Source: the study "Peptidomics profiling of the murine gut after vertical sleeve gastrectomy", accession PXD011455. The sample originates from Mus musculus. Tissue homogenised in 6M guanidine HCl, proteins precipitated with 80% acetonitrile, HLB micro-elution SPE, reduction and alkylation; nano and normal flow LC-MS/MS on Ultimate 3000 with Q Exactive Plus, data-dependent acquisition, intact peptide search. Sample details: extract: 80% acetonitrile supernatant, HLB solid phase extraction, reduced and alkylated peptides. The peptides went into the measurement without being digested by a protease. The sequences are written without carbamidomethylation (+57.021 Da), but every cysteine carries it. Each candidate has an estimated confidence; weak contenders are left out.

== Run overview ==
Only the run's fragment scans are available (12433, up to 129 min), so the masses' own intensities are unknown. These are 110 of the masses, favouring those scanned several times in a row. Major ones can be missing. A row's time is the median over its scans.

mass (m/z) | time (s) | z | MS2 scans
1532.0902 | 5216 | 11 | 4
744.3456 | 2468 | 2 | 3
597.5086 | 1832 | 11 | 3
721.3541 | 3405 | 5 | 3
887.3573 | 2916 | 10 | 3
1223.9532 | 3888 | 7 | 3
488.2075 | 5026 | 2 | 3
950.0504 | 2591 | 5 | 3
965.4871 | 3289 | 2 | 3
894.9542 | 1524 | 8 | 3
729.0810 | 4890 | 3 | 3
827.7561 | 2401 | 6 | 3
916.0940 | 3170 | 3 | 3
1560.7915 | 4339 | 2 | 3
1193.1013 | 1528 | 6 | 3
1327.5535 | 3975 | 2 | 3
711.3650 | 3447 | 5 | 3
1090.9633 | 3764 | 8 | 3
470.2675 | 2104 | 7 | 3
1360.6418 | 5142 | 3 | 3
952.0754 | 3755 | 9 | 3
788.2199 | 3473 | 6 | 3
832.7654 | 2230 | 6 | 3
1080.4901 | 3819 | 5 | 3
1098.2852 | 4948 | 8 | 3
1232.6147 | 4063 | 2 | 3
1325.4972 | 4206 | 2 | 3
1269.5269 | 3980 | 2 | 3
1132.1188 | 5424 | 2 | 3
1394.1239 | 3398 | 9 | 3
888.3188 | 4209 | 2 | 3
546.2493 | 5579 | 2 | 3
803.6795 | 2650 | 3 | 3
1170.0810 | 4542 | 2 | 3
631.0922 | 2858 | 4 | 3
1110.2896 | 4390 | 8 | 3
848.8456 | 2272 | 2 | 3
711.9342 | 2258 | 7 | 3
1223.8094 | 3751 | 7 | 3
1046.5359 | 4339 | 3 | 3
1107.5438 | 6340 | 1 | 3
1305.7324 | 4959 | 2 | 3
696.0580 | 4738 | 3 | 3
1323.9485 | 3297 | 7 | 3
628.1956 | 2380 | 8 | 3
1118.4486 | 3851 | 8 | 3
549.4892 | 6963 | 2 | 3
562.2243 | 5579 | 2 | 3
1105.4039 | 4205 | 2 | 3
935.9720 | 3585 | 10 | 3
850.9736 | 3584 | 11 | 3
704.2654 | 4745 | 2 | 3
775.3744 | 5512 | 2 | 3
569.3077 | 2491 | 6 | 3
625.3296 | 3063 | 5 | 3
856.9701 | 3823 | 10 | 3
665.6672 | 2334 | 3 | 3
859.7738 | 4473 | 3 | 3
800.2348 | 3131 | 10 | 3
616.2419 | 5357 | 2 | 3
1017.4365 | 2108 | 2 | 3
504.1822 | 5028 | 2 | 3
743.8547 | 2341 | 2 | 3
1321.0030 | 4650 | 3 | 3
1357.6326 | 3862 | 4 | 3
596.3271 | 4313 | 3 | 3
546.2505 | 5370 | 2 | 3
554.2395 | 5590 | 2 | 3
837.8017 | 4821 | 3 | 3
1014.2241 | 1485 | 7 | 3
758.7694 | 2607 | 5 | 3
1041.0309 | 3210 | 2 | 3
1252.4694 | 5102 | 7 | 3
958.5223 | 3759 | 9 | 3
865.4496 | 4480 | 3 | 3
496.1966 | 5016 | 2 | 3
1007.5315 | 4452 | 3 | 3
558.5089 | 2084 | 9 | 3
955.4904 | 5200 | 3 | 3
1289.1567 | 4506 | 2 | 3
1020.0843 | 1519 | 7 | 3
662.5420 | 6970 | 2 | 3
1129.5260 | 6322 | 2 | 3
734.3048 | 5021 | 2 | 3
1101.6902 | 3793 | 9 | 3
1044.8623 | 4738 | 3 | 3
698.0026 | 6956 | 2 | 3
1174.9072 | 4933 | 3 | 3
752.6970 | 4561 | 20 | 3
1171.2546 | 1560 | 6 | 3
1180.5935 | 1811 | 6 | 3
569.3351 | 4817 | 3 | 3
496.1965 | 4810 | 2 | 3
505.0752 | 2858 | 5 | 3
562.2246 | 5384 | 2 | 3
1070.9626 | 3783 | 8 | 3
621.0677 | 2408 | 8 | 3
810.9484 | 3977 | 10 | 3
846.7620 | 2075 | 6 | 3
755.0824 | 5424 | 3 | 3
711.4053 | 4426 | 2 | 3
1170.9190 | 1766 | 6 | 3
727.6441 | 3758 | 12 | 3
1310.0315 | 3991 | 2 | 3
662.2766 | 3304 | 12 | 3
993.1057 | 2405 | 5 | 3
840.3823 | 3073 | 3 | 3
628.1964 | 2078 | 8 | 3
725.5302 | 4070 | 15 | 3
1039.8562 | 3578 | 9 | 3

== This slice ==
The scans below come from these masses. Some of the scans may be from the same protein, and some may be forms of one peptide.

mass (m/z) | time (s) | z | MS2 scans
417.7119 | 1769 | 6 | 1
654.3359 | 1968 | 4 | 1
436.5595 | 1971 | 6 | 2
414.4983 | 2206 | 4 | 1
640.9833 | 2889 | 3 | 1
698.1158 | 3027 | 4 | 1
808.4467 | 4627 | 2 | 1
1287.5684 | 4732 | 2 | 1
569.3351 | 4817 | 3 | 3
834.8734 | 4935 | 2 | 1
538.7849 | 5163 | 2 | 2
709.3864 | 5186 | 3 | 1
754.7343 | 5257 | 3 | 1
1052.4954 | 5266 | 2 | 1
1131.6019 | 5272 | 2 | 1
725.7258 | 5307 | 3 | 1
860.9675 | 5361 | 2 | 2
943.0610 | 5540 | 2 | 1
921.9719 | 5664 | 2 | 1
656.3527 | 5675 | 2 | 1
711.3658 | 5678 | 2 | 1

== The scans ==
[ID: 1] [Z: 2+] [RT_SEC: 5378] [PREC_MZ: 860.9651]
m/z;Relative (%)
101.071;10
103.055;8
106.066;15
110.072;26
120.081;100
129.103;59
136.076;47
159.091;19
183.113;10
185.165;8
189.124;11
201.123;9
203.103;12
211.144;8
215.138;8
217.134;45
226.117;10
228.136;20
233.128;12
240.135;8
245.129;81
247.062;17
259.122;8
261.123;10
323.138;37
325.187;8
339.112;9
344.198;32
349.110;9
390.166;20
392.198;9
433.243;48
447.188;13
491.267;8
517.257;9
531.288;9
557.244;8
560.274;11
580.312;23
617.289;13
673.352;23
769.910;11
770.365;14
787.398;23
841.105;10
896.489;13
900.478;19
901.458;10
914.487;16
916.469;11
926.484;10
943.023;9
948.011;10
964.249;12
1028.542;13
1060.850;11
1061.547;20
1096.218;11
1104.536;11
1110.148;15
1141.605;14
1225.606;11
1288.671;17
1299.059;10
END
Best hit: LNPYEGLLLQFPFVA - 0.98
Protein: Amino acid transporter heavy chain SLC3A2 (Slc3a2, P10852)
Fragment annotation: y2 (189.124), y4 (433.243), y5 (580.312), b2 (228.136), b3 (325.187), b5 (617.289), b7 (787.398), b8 (900.478), b10 (1141.605), b11 (1288.671), b7-NH3 (770.365), internal PFV (344.198), internal PYE (390.166), internal FPF (392.198), internal PYEG (447.188), internal FPFV (491.267), internal PYEGL (560.274), internal PYEGLL (673.352), immonium Q (101.071), immonium F (120.081), immonium Y (136.076)

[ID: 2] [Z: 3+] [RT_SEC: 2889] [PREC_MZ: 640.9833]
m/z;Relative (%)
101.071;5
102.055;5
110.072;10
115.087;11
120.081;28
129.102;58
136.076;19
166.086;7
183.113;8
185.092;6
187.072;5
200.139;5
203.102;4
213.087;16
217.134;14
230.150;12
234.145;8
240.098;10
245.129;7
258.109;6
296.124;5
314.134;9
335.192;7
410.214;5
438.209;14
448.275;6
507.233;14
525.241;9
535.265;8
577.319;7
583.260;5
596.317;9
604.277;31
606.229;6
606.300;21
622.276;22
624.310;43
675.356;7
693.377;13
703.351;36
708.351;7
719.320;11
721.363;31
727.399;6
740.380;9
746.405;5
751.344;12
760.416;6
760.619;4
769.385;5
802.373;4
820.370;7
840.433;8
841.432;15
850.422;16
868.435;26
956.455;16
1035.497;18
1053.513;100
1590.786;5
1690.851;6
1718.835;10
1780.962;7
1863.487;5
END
Best hit: GSGHVSVPFPDTYEITKS - 0.99
Protein: Signal peptidase complex subunit 3 (Spcs3, Q6ZWQ7)
Fragment annotation: y2 (234.145), y3 (335.192), y4 (448.275), y5 (577.319), y6 (740.380), y7 (841.432), y8 (956.455), y9 (1053.513), b5 (438.209), b6 (525.241), b7 (624.310), b8 (721.363), b9 (868.435), y9-H2O (1035.497), b6-H2O (507.233), b7-H2O (606.300), b8-H2O (703.351), b9-H2O (850.422), a5 (410.214), a7 (596.317), a9 (840.433), internal PD-CO (185.092), internal PD (213.087), internal PF-CO (217.134), internal TK (230.150), internal PF (245.129), internal PDT-H2O (296.124), internal PDT (314.134), internal PDTYEI (719.320), immonium E (102.055), immonium H (110.072), immonium F (120.081), immonium Y (136.076)

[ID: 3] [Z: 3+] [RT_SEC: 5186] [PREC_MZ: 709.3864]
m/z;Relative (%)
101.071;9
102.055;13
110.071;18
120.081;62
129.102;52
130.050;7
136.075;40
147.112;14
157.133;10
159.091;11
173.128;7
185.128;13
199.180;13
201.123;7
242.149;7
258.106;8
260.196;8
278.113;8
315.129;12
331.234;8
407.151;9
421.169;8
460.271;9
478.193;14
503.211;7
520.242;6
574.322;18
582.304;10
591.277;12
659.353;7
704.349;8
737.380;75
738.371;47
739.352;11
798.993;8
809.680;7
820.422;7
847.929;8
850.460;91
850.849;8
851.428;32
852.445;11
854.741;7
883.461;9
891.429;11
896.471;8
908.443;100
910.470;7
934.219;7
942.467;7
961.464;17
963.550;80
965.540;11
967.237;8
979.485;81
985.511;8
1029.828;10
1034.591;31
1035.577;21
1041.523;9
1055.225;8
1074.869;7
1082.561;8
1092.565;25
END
Best hit: QEYVAFLGALALIYNEALK - 0.99
Protein: Protein S100-A6 (S100a6, P14069)
Fragment annotation: y1 (147.112), y2 (260.196), y3 (331.234), y4 (460.271), y5 (574.322), y6 (737.380), y7 (850.460), y8 (963.550), y9 (1034.591), b2 (258.106), b3 (421.169), b4 (520.242), b5 (591.277), b7 (851.428), b8 (908.443), b9 (979.485), b10 (1092.565), y1-H2O (129.102), b4-NH3 (503.211), b8-NH3 (891.429), b9-H2O (961.464), a1 (101.071), internal AL-CO (157.133), internal AL (185.128), internal LGA (242.149), internal YN (278.113), internal NEA (315.129), internal YNE (407.151), internal YNEA (478.193), immonium E (102.055), immonium F (120.081), immonium Y (136.075)

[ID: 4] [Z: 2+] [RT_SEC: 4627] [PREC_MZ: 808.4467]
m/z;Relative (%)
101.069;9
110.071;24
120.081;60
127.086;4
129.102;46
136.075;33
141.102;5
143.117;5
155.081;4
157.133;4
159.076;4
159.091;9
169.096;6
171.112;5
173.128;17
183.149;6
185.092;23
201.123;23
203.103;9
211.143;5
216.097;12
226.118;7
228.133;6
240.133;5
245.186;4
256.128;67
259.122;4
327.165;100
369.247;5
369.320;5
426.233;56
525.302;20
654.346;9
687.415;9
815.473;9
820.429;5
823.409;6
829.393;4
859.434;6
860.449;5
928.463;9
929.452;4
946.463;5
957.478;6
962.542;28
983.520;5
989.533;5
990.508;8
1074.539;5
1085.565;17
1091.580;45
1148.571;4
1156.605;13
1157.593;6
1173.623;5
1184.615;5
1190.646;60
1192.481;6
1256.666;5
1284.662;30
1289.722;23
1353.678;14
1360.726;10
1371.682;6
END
Best hit: [+42.0106]-AAAAVVEFQRAQSLL - 0.99
Protein: 26S proteasome non-ATPase regulatory subunit 11 (Psmd11, Q8BG32)
Fragment annotation: y2 (245.186), y6 (687.415), y7 (815.473), y8 (962.542), y9 (1091.580), y10 (1190.646), y11 (1289.722), b2 (185.092), b3 (256.128), b4 (327.165), b5 (426.233), b6 (525.302), b7 (654.346), b10 (1085.565), b11 (1156.605), b12 (1284.662), b13 (1371.682), y9-NH3 (1074.539), y10-NH3 (1173.623), b13-H2O (1353.678), a3 (228.133), a12 (1256.666), internal AV-CO (143.117), internal AV (171.112), internal SL-CO (173.128), internal SL (201.123), internal QS (216.097), immonium F (120.081)

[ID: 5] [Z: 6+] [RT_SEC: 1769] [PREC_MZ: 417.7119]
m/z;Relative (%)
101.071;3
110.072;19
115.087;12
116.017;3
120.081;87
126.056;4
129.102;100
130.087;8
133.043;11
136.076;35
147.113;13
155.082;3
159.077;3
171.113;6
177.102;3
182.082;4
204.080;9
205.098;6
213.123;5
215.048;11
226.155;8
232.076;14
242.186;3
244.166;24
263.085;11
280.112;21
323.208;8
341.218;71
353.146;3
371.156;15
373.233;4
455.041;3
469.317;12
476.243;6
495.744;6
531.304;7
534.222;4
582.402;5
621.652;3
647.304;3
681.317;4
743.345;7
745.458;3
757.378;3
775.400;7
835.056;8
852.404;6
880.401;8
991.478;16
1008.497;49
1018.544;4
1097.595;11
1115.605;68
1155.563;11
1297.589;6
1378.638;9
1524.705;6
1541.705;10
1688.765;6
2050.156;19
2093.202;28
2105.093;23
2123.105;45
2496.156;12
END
Best hit: ACFGTQREGNHKPGTDYLKPPK - 0.90
Protein: Arginase-1 (Arg1, Q61176)
Fragment annotation: y1 (147.113), y2 (244.166), y3 (341.218), y3++ (171.113), y4 (469.317), y5 (582.402), y6 (745.458), y6++ (373.233), y9 (1018.544), y10 (1115.605), y19 (2123.105), b2 (232.076), y1-H2O (129.102), y1-NH3 (130.087), y2-H2O (226.155), y3-H2O (323.208), y10-H2O (1097.595), y19-H2O (2105.093), a2 (204.080), internal PG (155.082), internal GT (159.077), internal FG-CO (177.102), internal FG (205.098), internal LK (242.186), internal PGTD (371.156), internal PGTDY (534.222), internal PGTDYL (647.304), immonium Q (101.071), immonium H (110.072), immonium F (120.081), immonium C(cam) (133.043), immonium Y (136.076)

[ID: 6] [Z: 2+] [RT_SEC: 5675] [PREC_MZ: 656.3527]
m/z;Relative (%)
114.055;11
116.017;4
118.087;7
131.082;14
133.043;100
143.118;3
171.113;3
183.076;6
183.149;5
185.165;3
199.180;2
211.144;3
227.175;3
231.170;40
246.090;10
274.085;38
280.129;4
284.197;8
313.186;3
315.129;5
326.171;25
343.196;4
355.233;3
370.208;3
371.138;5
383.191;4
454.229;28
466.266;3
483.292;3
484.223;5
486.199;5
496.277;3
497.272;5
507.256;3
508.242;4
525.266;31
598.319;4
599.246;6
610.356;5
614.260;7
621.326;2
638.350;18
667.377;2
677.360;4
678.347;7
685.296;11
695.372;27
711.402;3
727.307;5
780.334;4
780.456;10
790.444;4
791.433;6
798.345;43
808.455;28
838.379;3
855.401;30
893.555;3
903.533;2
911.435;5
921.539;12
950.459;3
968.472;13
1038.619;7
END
Best hit: [+42.0106]-ACPLDQAIGLLV - 0.99
Protein: Protein S100-A6 (S100a6, P14069)
Fragment annotation: y1 (118.087), y2 (231.170), y10 (1038.619), b1 (114.055), b2 (274.085), b3 (371.138), b4 (484.223), b5 (599.246), b6 (727.307), b7 (798.345), b8 (911.435), b7-H2O (780.334), a2 (246.090), internal IGL (284.197), internal QAI (313.186), internal DQA (315.129), internal PLD (326.171), internal AIGL (355.233), internal QAIG (370.208), internal PLDQ (454.229), internal CPLD (486.199), internal PLDQA (525.266), internal PLDQAI (638.350), immonium C(cam) (133.043)

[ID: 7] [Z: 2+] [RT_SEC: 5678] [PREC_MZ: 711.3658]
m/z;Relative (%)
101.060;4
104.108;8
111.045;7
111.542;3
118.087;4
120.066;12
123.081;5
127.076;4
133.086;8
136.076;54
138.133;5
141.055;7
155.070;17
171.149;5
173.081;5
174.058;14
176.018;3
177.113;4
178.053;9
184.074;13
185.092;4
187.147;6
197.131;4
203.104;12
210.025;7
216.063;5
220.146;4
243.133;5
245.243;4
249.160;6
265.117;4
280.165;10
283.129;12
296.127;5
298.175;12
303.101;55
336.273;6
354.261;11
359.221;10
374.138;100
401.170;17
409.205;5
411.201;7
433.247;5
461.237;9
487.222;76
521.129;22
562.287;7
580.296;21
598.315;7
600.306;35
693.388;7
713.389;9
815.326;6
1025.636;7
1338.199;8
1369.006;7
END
Best hit: [+42.0106]-MEALILEPSLYT - 0.99
Protein: Coatomer subunit zeta-1 (Copz1, P61924)
Fragment annotation: y1 (120.066), y2 (283.129), y5 (580.296), b1 (174.058), b2 (303.101), b3 (374.138), b4 (487.222), b5 (600.306), b6 (713.389), y2-H2O (265.117), y5-H2O (562.287), internal PS (185.092), internal LE (243.133), internal PSL-H2O (280.165), internal PSL (298.175), internal PSLY (461.237), immonium Y (136.076)

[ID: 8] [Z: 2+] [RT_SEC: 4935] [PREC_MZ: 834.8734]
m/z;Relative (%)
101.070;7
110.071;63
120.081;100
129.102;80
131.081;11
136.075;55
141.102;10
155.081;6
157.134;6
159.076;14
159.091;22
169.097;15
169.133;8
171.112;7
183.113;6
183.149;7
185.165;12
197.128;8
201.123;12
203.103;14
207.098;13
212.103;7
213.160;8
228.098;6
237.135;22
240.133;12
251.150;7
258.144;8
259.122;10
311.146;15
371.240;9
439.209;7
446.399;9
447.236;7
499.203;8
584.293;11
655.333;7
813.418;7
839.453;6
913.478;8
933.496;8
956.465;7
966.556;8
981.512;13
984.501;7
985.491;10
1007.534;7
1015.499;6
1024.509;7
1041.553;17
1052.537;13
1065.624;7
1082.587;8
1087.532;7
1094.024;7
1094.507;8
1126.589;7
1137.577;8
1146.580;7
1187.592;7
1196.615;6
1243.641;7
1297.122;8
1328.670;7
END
Best hit: unidentified

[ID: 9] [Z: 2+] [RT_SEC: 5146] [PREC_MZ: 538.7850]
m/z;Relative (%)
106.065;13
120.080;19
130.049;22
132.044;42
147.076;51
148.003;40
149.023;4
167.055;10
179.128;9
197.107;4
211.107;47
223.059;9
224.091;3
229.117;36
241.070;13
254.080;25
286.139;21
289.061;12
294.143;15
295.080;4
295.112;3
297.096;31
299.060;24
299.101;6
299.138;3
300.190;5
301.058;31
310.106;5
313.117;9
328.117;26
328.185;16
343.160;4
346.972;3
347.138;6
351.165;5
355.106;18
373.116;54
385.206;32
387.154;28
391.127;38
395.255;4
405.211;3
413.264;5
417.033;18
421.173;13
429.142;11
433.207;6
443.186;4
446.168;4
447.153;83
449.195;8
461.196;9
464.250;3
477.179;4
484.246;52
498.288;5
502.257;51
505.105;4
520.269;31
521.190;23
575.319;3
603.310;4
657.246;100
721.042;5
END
Best hit: [+42.0106]-SVVGIDLGFQ - 0.99
Protein: Heat shock 70 kDa protein 4 (Hspa4, Q61316)
Fragment annotation: y1 (147.076), y2 (294.143), y3 (351.165), y4 (464.250), b1 (130.049), b2 (229.117), b3 (328.185), b4 (385.206), b5 (498.288), b2-H2O (211.107), a3 (300.190), internal GID (286.139), internal DLGF (433.207), immonium F (120.080)

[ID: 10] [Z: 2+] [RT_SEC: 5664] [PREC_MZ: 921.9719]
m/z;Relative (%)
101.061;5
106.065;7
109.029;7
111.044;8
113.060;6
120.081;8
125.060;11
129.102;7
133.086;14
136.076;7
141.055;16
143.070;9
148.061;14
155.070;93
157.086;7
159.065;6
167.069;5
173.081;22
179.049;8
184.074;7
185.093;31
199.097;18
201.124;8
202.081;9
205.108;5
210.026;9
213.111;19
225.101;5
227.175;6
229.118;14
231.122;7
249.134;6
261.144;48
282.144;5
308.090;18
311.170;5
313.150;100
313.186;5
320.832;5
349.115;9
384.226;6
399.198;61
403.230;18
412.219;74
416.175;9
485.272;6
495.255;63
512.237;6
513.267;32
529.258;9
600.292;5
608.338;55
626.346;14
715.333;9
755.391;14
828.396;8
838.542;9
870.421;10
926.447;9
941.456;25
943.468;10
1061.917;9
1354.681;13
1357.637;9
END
Best hit: [+42.0106]-AAQVTLEDALSNVDLLE - 0.99
Protein: Cytoplasmic FMR1-interacting protein 1 (Cyfip1, Q7TMB8)
Fragment annotation: y1 (148.061), y2 (261.144), b2 (185.093), b3 (313.150), b4 (412.219), b5 (513.267), b6 (626.346), b7 (755.391), b8 (870.421), b9 (941.456), b13 (1354.681), b5-H2O (495.255), b6-H2O (608.338), a4 (384.226), a5 (485.272), internal VT (201.124), internal SN (202.081), internal LL (227.175), internal DL (229.118), internal SNVD (416.175)

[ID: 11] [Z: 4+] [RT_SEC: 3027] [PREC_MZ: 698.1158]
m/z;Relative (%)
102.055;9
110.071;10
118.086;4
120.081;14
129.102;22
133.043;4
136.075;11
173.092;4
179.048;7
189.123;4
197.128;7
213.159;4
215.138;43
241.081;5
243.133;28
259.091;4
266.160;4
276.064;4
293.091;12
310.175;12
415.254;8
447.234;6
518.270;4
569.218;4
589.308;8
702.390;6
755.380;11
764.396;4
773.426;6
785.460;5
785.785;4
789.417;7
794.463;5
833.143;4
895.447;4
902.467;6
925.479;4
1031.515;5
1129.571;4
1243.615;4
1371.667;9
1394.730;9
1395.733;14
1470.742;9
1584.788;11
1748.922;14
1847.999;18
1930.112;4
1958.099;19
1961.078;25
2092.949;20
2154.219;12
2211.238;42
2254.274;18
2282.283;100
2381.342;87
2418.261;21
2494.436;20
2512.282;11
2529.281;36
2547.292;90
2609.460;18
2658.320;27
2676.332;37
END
Best hit: LEEEDNVLVLKKSNFEEALAAHKY - 0.99
Protein: Protein disulfide-isomerase (P4hb, P09103)
Fragment annotation: y2 (310.175), y3 (447.234), y4 (518.270), y5 (589.308), y6 (702.390), y7 (773.426), y8 (902.467), y9 (1031.515), y15 (1748.922), y16 (1847.999), y17 (1961.078), y21 (2418.261), y22 (2547.292), y23 (2676.332), b2 (243.133), y22-H2O (2529.281), y23-H2O (2658.320), a2 (215.138), internal VL (213.159), internal EE-H2O (241.081), internal EE (259.091), internal HK (266.160), immonium E (102.055), immonium H (110.071), immonium F (120.081), immonium Y (136.075)

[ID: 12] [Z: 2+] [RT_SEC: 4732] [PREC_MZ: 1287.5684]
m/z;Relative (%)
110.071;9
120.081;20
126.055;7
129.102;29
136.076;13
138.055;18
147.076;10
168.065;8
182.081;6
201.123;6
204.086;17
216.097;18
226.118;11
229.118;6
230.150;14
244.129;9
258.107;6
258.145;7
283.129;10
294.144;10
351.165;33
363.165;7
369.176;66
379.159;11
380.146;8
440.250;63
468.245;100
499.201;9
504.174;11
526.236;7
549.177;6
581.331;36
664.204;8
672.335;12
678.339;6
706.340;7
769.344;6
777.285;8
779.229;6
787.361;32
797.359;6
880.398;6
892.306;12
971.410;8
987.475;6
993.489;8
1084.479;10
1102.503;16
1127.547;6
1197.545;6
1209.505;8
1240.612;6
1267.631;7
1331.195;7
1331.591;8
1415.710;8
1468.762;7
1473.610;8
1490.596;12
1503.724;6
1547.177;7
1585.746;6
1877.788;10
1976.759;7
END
Best hit: [-17.0265]-QVTGVLDDCLCDIDSIDKFNTY - 0.99
Protein: ERO1-like protein beta (Ero1b, Q8R2E9)
Fragment annotation: y1 (182.081), y2 (283.129), y5 (672.335), y6 (787.361), y8 (987.475), y9 (1102.503), b4 (369.176), b5 (468.245), b6 (581.331), b9 (971.410), y3-H2O (379.159), y3-NH3 (380.146), y6-H2O (769.344), y12-NH3 (1473.610), b3-H2O (294.144), b4-H2O (351.165), b7-H2O (678.339), a5 (440.250), internal VT (201.123), internal NT (216.097), internal LD (229.118), internal DK (244.129), internal VTG (258.145), internal FNT (363.165), internal LDDC (504.174), internal DCLC (549.177), immonium F (120.081), immonium Y (136.076)

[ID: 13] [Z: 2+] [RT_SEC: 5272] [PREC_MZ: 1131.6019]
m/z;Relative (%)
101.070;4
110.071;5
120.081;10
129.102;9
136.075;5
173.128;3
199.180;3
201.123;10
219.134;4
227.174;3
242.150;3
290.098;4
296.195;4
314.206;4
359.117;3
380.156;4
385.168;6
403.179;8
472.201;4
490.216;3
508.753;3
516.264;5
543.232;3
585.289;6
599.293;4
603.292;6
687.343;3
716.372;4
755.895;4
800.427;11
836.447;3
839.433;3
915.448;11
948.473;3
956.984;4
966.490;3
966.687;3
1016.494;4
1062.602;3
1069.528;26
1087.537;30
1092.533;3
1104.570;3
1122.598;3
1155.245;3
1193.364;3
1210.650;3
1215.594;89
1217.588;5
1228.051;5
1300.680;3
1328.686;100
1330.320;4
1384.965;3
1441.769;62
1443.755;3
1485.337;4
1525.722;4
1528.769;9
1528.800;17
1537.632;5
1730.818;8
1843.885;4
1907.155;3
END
Best hit: [+42.0106]-AEHPPLLDTAQILSSDISLLS - 0.99
Protein: Fibronectin type-III domain-containing protein 3A (Fndc3a, Q8BX90)
Fragment annotation: y2 (219.134), b3 (380.156), b6 (687.343), b7 (800.427), b8 (915.448), b9 (1016.494), b10 (1087.537), b11 (1215.594), b12 (1328.686), b13 (1441.769), b14 (1528.800), y2-H2O (201.123), y3-H2O (314.206), y7-H2O (716.372), b10-H2O (1069.528), b11-H2O++ (599.293), b14-H2O++ (755.895), b18-H2O++ (956.984), a12 (1300.680), precursor-H2O++ (1122.598), internal LL-CO (199.180), internal LL (227.174), internal QI (242.150), internal SSD (290.098), internal LSSD (403.179), immonium Q (101.070), immonium H (110.071)

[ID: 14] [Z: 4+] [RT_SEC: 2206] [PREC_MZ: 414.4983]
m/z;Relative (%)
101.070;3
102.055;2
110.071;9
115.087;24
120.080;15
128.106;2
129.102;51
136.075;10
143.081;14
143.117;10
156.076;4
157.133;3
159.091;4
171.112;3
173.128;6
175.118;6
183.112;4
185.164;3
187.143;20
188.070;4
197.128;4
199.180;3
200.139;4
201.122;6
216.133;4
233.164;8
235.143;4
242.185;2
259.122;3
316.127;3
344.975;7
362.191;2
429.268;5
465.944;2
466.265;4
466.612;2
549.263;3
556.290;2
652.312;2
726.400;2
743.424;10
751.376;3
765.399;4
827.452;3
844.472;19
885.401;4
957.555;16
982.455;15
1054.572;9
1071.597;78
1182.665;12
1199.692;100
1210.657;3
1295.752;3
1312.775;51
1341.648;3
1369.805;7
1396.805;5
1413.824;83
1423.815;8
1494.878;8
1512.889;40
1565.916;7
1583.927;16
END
Best hit: AAVTLKNLTGLNQRR - 0.99
Protein: Ubiquinone biosynthesis protein COQ9, mitochondrial (Coq9, Q8K1Z0)
Fragment annotation: y1 (175.118), y6 (743.424), y7 (844.472), y8 (957.555), y9 (1071.597), y10 (1199.692), y11 (1312.775), y12 (1413.824), y13 (1512.889), y14 (1583.927), b2 (143.081), y4-NH3 (556.290), y6-NH3 (726.400), y7-NH3 (827.452), y9-NH3 (1054.572), y10-NH3 (1182.665), y11-NH3 (1295.752), y12-NH3 (1396.805), y13-H2O (1494.878), y14-H2O (1565.916), a2 (115.087), internal AV-CO (143.117), internal AV (171.112), internal VT-CO (173.128), internal VT-H2O (183.112), internal VT (201.122), internal LK (242.185), immonium Q (101.070)

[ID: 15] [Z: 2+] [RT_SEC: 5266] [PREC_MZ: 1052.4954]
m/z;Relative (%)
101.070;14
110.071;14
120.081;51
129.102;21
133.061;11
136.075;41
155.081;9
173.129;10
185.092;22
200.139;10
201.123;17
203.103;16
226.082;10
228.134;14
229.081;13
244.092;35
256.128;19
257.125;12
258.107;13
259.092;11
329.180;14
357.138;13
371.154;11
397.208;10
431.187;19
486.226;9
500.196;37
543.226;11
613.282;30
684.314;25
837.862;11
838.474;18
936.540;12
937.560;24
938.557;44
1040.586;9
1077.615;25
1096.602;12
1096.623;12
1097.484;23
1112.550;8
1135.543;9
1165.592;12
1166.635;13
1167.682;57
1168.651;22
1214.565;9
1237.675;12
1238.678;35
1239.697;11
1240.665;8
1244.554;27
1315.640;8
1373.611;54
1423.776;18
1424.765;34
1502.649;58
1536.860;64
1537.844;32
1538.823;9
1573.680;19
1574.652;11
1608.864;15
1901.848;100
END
Best hit: [+42.0106]-AAADELAFHEFEEATNLLA - 0.99
Protein: Protein YIPF2 (Yipf2, Q99LP8)
Fragment annotation: b2 (185.092), b3 (256.128), b4 (371.154), b5 (500.196), b6 (613.282), b7 (684.314), b10 (1097.484), b11 (1244.554), b12 (1373.611), b13 (1502.649), b14 (1573.680), b15++ (837.862), b17 (1901.848), a3 (228.134), internal AAD (258.107), internal TNL (329.180), immonium H (110.071), immonium F (120.081)

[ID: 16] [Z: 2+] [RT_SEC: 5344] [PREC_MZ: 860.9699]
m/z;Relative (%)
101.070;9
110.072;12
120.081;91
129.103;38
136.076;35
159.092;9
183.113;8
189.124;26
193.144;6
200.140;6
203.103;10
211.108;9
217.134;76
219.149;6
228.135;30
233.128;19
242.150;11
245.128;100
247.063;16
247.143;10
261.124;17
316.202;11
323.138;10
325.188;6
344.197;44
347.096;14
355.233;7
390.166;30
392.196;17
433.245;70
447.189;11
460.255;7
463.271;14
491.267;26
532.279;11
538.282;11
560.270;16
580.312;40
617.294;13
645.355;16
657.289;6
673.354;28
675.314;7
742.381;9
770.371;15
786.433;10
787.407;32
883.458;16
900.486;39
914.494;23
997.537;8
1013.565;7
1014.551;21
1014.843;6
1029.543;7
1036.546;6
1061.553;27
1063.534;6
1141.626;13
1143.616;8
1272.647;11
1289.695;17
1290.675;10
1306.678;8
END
The same precursor as scan 1. Recurring here: that scan's b3, b5, b7, b8, b10, y2, y4 and y5.
Best hit: LNPYEGLLLQFPFVA - 0.99
Protein: Amino acid transporter heavy chain SLC3A2 (Slc3a2, P10852)
Fragment annotation: y2 (189.124), y4 (433.245), y5 (580.312), b2 (228.135), b3 (325.188), b5 (617.294), b7 (787.407), b8 (900.486), b9 (1013.565), b10 (1141.626), b2-NH3 (211.108), b6-NH3 (657.289), b7-NH3 (770.371), b8-NH3 (883.458), a2 (200.140), internal PFV (344.197), internal LLQ (355.233), internal PYE (390.166), internal FPF (392.196), internal PYEG (447.189), internal FPFV (491.267), internal PYEGL (560.270), internal PYEGLL (673.354), immonium Q (101.070), immonium F (120.081), immonium Y (136.076)

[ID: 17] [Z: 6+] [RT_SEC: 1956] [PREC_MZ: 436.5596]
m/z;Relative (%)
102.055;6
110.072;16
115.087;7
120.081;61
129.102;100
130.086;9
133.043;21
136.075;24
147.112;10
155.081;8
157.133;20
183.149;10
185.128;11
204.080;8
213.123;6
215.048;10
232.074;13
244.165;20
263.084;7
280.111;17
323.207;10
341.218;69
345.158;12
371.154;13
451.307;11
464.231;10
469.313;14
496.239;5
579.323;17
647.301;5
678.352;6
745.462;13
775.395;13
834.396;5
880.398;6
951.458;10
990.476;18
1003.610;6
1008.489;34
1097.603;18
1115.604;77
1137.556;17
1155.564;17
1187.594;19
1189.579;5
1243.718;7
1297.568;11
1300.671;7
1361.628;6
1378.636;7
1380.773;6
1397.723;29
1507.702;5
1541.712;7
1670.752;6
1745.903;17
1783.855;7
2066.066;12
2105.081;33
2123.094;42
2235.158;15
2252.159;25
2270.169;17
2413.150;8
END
Compared with scan 5, the neutral mass is about 113.09 Da heavier. The peaks in common include that scan's y1, y2, y3, y4, y6, y10 and y19. Shifted by that mass: scan 5's b2 to 345.158 (b3 here).
Best hit: LACFGTQREGNHKPGTDYLKPPK - 0.99
Protein: Arginase-1 (Arg1, Q61176)
Fragment annotation: y1 (147.112), y2 (244.165), y3 (341.218), y4 (469.313), y6 (745.462), y10 (1115.604), y18 (2066.066), y19 (2123.094), y20 (2270.169), b2 (185.128), b3 (345.158), b20++ (1137.556), y1-H2O (129.102), y1-NH3 (130.086), y3-H2O (323.207), y10-H2O (1097.603), y19-H2O (2105.081), y20-H2O (2252.159), y21-NH3 (2413.150), a2 (157.133), internal PG (155.081), internal AC-CO (204.080), internal AC (232.074), internal PGTD (371.154), internal PGTDYL (647.301), immonium E (102.055), immonium H (110.072), immonium F (120.081), immonium C(cam) (133.043), immonium Y (136.075)

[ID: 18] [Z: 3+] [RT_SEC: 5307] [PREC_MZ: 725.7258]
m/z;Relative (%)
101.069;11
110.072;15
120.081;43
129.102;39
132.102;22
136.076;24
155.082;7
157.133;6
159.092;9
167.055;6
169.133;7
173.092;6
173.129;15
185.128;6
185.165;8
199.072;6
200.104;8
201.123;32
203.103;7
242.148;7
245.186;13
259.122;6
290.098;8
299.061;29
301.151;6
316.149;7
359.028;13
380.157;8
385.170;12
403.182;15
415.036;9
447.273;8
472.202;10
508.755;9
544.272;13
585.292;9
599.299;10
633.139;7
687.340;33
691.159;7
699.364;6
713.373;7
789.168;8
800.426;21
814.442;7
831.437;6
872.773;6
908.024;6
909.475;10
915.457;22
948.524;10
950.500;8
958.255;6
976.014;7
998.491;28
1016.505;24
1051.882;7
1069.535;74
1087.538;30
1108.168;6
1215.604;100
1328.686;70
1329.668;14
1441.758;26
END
Relative to scan 13, the neutral mass is about 87.03 Da lighter. Shared peaks include scan 13's b6, b7, b8, b9, b10, b11, b12 and b13. Moved by the same mass: scan 13's y2 to 132.102 (y1 here).
Best hit: [+42.0106]-AEHPPLLDTAQILSSDISLL - 0.99
Protein: Fibronectin type-III domain-containing protein 3A (Fndc3a, Q8BX90)
Fragment annotation: y1 (132.102), y2 (245.186), b3 (380.157), b6 (687.340), b7 (800.426), b8 (915.457), b9 (1016.505), b9++ (508.755), b10 (1087.538), b10++ (544.272), b11 (1215.604), b12 (1328.686), b13 (1441.758), b9-H2O (998.491), b10-H2O (1069.535), b11-H2O++ (599.299), internal TA-H2O (155.082), internal TA (173.092), internal LS-CO (173.129), internal AQ (200.104), internal LS (201.123), internal QI (242.148), internal SSD (290.098), internal TAQ (301.151), internal SDI (316.149), internal LSSD (403.182), immonium Q (101.069), immonium H (110.072)

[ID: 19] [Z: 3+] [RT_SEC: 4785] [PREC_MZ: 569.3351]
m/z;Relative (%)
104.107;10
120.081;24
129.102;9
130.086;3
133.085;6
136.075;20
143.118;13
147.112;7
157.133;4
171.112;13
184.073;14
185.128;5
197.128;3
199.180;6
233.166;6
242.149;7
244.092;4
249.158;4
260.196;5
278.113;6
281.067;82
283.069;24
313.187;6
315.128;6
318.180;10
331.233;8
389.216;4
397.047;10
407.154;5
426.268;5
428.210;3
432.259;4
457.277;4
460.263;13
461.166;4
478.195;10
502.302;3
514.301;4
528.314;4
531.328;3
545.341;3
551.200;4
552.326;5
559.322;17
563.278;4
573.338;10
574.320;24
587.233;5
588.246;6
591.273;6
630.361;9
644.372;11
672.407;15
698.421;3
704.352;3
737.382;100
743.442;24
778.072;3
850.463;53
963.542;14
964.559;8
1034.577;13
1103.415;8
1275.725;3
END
Compared with scan 3, this peptide measures about 420.15 Da lighter. Shared peaks include that scan's y1, y2, y3, y5, y6, y7, y8 and y9. Moved by the same mass: scan 3's b9 to 559.322 (b6 here), b10 to 672.407 (b7 here).
Best hit: VAFLGALALIYNEALK - 0.99
Protein: Protein S100-A6 (S100a6, P14069)
Fragment annotation: y1 (147.112), y2 (260.196), y3 (331.233), y5 (574.320), y6 (737.382), y7 (850.463), y8 (963.542), y9 (1034.577), y12 (1275.725), b2 (171.112), b3 (318.180), b6 (559.322), b7 (672.407), b8 (743.442), y1-H2O (129.102), y1-NH3 (130.086), a2 (143.118), a6 (531.328), internal AL-CO (157.133), internal AL (185.128), internal LGA (242.149), internal NE (244.092), internal YN (278.113), internal GALA (313.187), internal NEA (315.128), internal AFLG (389.216), internal YNE (407.154), internal NEAL (428.210), internal YNEA (478.195), immonium F (120.081), immonium Y (136.075)

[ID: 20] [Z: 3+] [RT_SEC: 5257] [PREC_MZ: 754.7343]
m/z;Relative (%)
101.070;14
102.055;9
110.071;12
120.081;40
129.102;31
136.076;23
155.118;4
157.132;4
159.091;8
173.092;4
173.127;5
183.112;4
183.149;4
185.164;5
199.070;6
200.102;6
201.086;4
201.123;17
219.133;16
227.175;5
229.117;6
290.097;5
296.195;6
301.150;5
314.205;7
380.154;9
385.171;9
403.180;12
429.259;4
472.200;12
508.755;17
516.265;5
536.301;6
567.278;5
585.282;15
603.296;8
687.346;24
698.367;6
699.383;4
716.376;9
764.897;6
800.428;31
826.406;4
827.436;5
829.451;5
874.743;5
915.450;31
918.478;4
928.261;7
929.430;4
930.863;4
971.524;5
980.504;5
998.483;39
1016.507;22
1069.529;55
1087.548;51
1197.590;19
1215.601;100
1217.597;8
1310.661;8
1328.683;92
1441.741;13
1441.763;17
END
The same neutral mass as scan 13, at another charge and at about the same time. Shared peaks include scan 13's b7, b8, b9, b10, b11, b12, b13 and y2.
Best hit: [+42.0106]-AEHPPLLDTAQILSSDISLLS - 0.99
Protein: Fibronectin type-III domain-containing protein 3A (Fndc3a, Q8BX90)
Fragment annotation: y2 (219.133), b3 (380.154), b6 (687.346), b7 (800.428), b8 (915.450), b9 (1016.507), b9++ (508.755), b10 (1087.548), b11 (1215.601), b12 (1328.683), b13 (1441.763), b14++ (764.897), y2-H2O (201.123), y3-H2O (314.205), y7-H2O (716.376), b9-H2O (998.483), b10-H2O (1069.529), b11-H2O (1197.590), b12-H2O (1310.661), internal TA (173.092), internal AQ (200.102), internal LL (227.175), internal LD (229.117), internal SSD (290.097), internal TAQ (301.150), internal LSSD (403.180), immonium Q (101.070), immonium E (102.055), immonium H (110.071)

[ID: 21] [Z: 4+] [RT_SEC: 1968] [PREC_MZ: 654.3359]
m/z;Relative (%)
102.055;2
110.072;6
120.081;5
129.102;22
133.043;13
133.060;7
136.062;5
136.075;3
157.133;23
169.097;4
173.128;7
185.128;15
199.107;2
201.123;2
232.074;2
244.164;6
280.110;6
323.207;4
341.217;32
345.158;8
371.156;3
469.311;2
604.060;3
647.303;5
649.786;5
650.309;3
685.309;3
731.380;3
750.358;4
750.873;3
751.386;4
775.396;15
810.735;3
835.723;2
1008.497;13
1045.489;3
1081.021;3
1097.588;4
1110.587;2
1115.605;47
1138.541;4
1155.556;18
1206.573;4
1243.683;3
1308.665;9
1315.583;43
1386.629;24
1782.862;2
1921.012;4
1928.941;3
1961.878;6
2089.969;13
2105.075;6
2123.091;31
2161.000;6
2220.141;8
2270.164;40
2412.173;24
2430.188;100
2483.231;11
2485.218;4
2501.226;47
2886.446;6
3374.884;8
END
Same neutral mass as scan 17, at another charge and at about the same time. The peaks in common include scan 17's b2, b3, y2, y3, y4, y10, y19 and y20.
Best hit: LACFGTQREGNHKPGTDYLKPPK - 0.90
Protein: Arginase-1 (Arg1, Q61176)
Fragment annotation: y2 (244.164), y3 (341.217), y4 (469.311), y10 (1115.605), y19 (2123.091), y20 (2270.164), y21 (2430.188), y21+++ (810.735), y22 (2501.226), b2 (185.128), b3 (345.158), b13++ (750.358), y1-H2O (129.102), y3-H2O (323.207), y10-H2O (1097.588), y19-H2O (2105.075), y21-H2O (2412.173), y22-H2O (2483.231), b9-H2O (1045.489), a2 (157.133), internal AC (232.074), internal PGTD (371.156), internal PGTDYL (647.303), immonium E (102.055), immonium H (110.072), immonium F (120.081), immonium C(cam) (133.043), immonium Y (136.075)

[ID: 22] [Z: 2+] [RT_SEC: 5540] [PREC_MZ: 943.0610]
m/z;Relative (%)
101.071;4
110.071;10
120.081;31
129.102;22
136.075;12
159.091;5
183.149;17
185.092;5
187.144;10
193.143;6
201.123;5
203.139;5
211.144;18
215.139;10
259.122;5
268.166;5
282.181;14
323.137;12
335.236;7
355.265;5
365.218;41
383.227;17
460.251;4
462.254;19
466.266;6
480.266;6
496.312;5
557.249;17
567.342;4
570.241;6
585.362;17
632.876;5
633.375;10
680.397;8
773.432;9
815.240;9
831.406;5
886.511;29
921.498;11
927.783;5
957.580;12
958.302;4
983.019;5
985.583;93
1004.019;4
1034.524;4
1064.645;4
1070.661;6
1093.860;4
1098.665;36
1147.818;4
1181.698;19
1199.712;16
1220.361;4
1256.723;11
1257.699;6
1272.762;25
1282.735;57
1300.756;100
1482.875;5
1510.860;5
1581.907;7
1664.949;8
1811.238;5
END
Best hit: [+42.0106]-AVFRSGLLVLTTPLATLA - 0.90
Protein: Bifunctional coenzyme A synthase (Coasy, Q9DBL7)
Fragment annotation: y2 (203.139), y6 (585.362), b7 (773.432), b8 (886.511), b9 (985.583), b10 (1098.665), b11 (1199.712), b12 (1300.756), y6-H2O (567.342), b11-H2O (1181.698), b12-H2O (1282.735), b16-H2O (1664.949), a9 (957.580), a12 (1272.762), internal PL-CO (183.149), internal LT-CO (187.144), internal PL (211.144), internal LT (215.139), internal PLA (282.181), internal TPLA (383.227), internal PLATL (496.312), immonium F (120.081)

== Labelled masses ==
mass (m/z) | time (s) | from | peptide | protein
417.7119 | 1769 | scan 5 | ACFGTQREGNHKPGTDYLKPPK | Arg1
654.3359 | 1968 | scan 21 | LACFGTQREGNHKPGTDYLKPPK | Arg1
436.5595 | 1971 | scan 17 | LACFGTQREGNHKPGTDYLKPPK | Arg1
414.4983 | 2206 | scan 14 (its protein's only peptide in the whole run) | AAVTLKNLTGLNQRR | Coq9 (rests on one peptide)
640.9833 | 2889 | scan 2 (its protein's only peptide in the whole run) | GSGHVSVPFPDTYEITKS | Spcs3 (rests on one peptide)
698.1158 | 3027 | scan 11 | LEEEDNVLVLKKSNFEEALAAHKY | P4hb
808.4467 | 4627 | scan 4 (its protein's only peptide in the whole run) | [+42.0106]-AAAAVVEFQRAQSLL | Psmd11 (rests on one peptide)
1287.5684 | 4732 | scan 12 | [-17.0265]-QVTGVLDDCLCDIDSIDKFNTY | Ero1b
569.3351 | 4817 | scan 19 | VAFLGALALIYNEALK | S100a6
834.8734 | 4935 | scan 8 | unknown | -
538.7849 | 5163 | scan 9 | [+42.0106]-SVVGIDLGFQ | Hspa4
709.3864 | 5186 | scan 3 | QEYVAFLGALALIYNEALK | S100a6
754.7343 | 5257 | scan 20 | [+42.0106]-AEHPPLLDTAQILSSDISLLS | Fndc3a
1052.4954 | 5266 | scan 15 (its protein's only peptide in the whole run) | [+42.0106]-AAADELAFHEFEEATNLLA | Yipf2 (rests on one peptide)
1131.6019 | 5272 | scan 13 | [+42.0106]-AEHPPLLDTAQILSSDISLLS | Fndc3a
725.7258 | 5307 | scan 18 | [+42.0106]-AEHPPLLDTAQILSSDISLL | Fndc3a
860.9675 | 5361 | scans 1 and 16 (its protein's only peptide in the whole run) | LNPYEGLLLQFPFVA | Slc3a2 (rests on one peptide)
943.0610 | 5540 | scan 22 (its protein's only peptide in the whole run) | [+42.0106]-AVFRSGLLVLTTPLATLA | Coasy (rests on one peptide)
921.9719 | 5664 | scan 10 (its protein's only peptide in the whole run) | [+42.0106]-AAQVTLEDALSNVDLLE | Cyfip1 (rests on one peptide)
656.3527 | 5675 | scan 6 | [+42.0106]-ACPLDQAIGLLV | S100a6
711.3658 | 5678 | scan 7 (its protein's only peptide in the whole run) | [+42.0106]-MEALILEPSLYT | Copz1 (rests on one peptide)

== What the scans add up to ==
- Scans 3, 6 and 19: 3 peptides of Protein S100-A6 (S100a6, P14069). These scans cover residues 2-13 and 71-89 of its 89 residues.
- Scans 5, 17 and 21: 2 peptides of Arginase-1 (Arg1, Q61176). These scans cover residues 301-323 of its 323 residues.
- Scans 13, 18 and 20: 2 peptides of Fibronectin type-III domain-containing protein 3A (Fndc3a, Q8BX90). These scans cover residues 2-22 of its 1198 residues.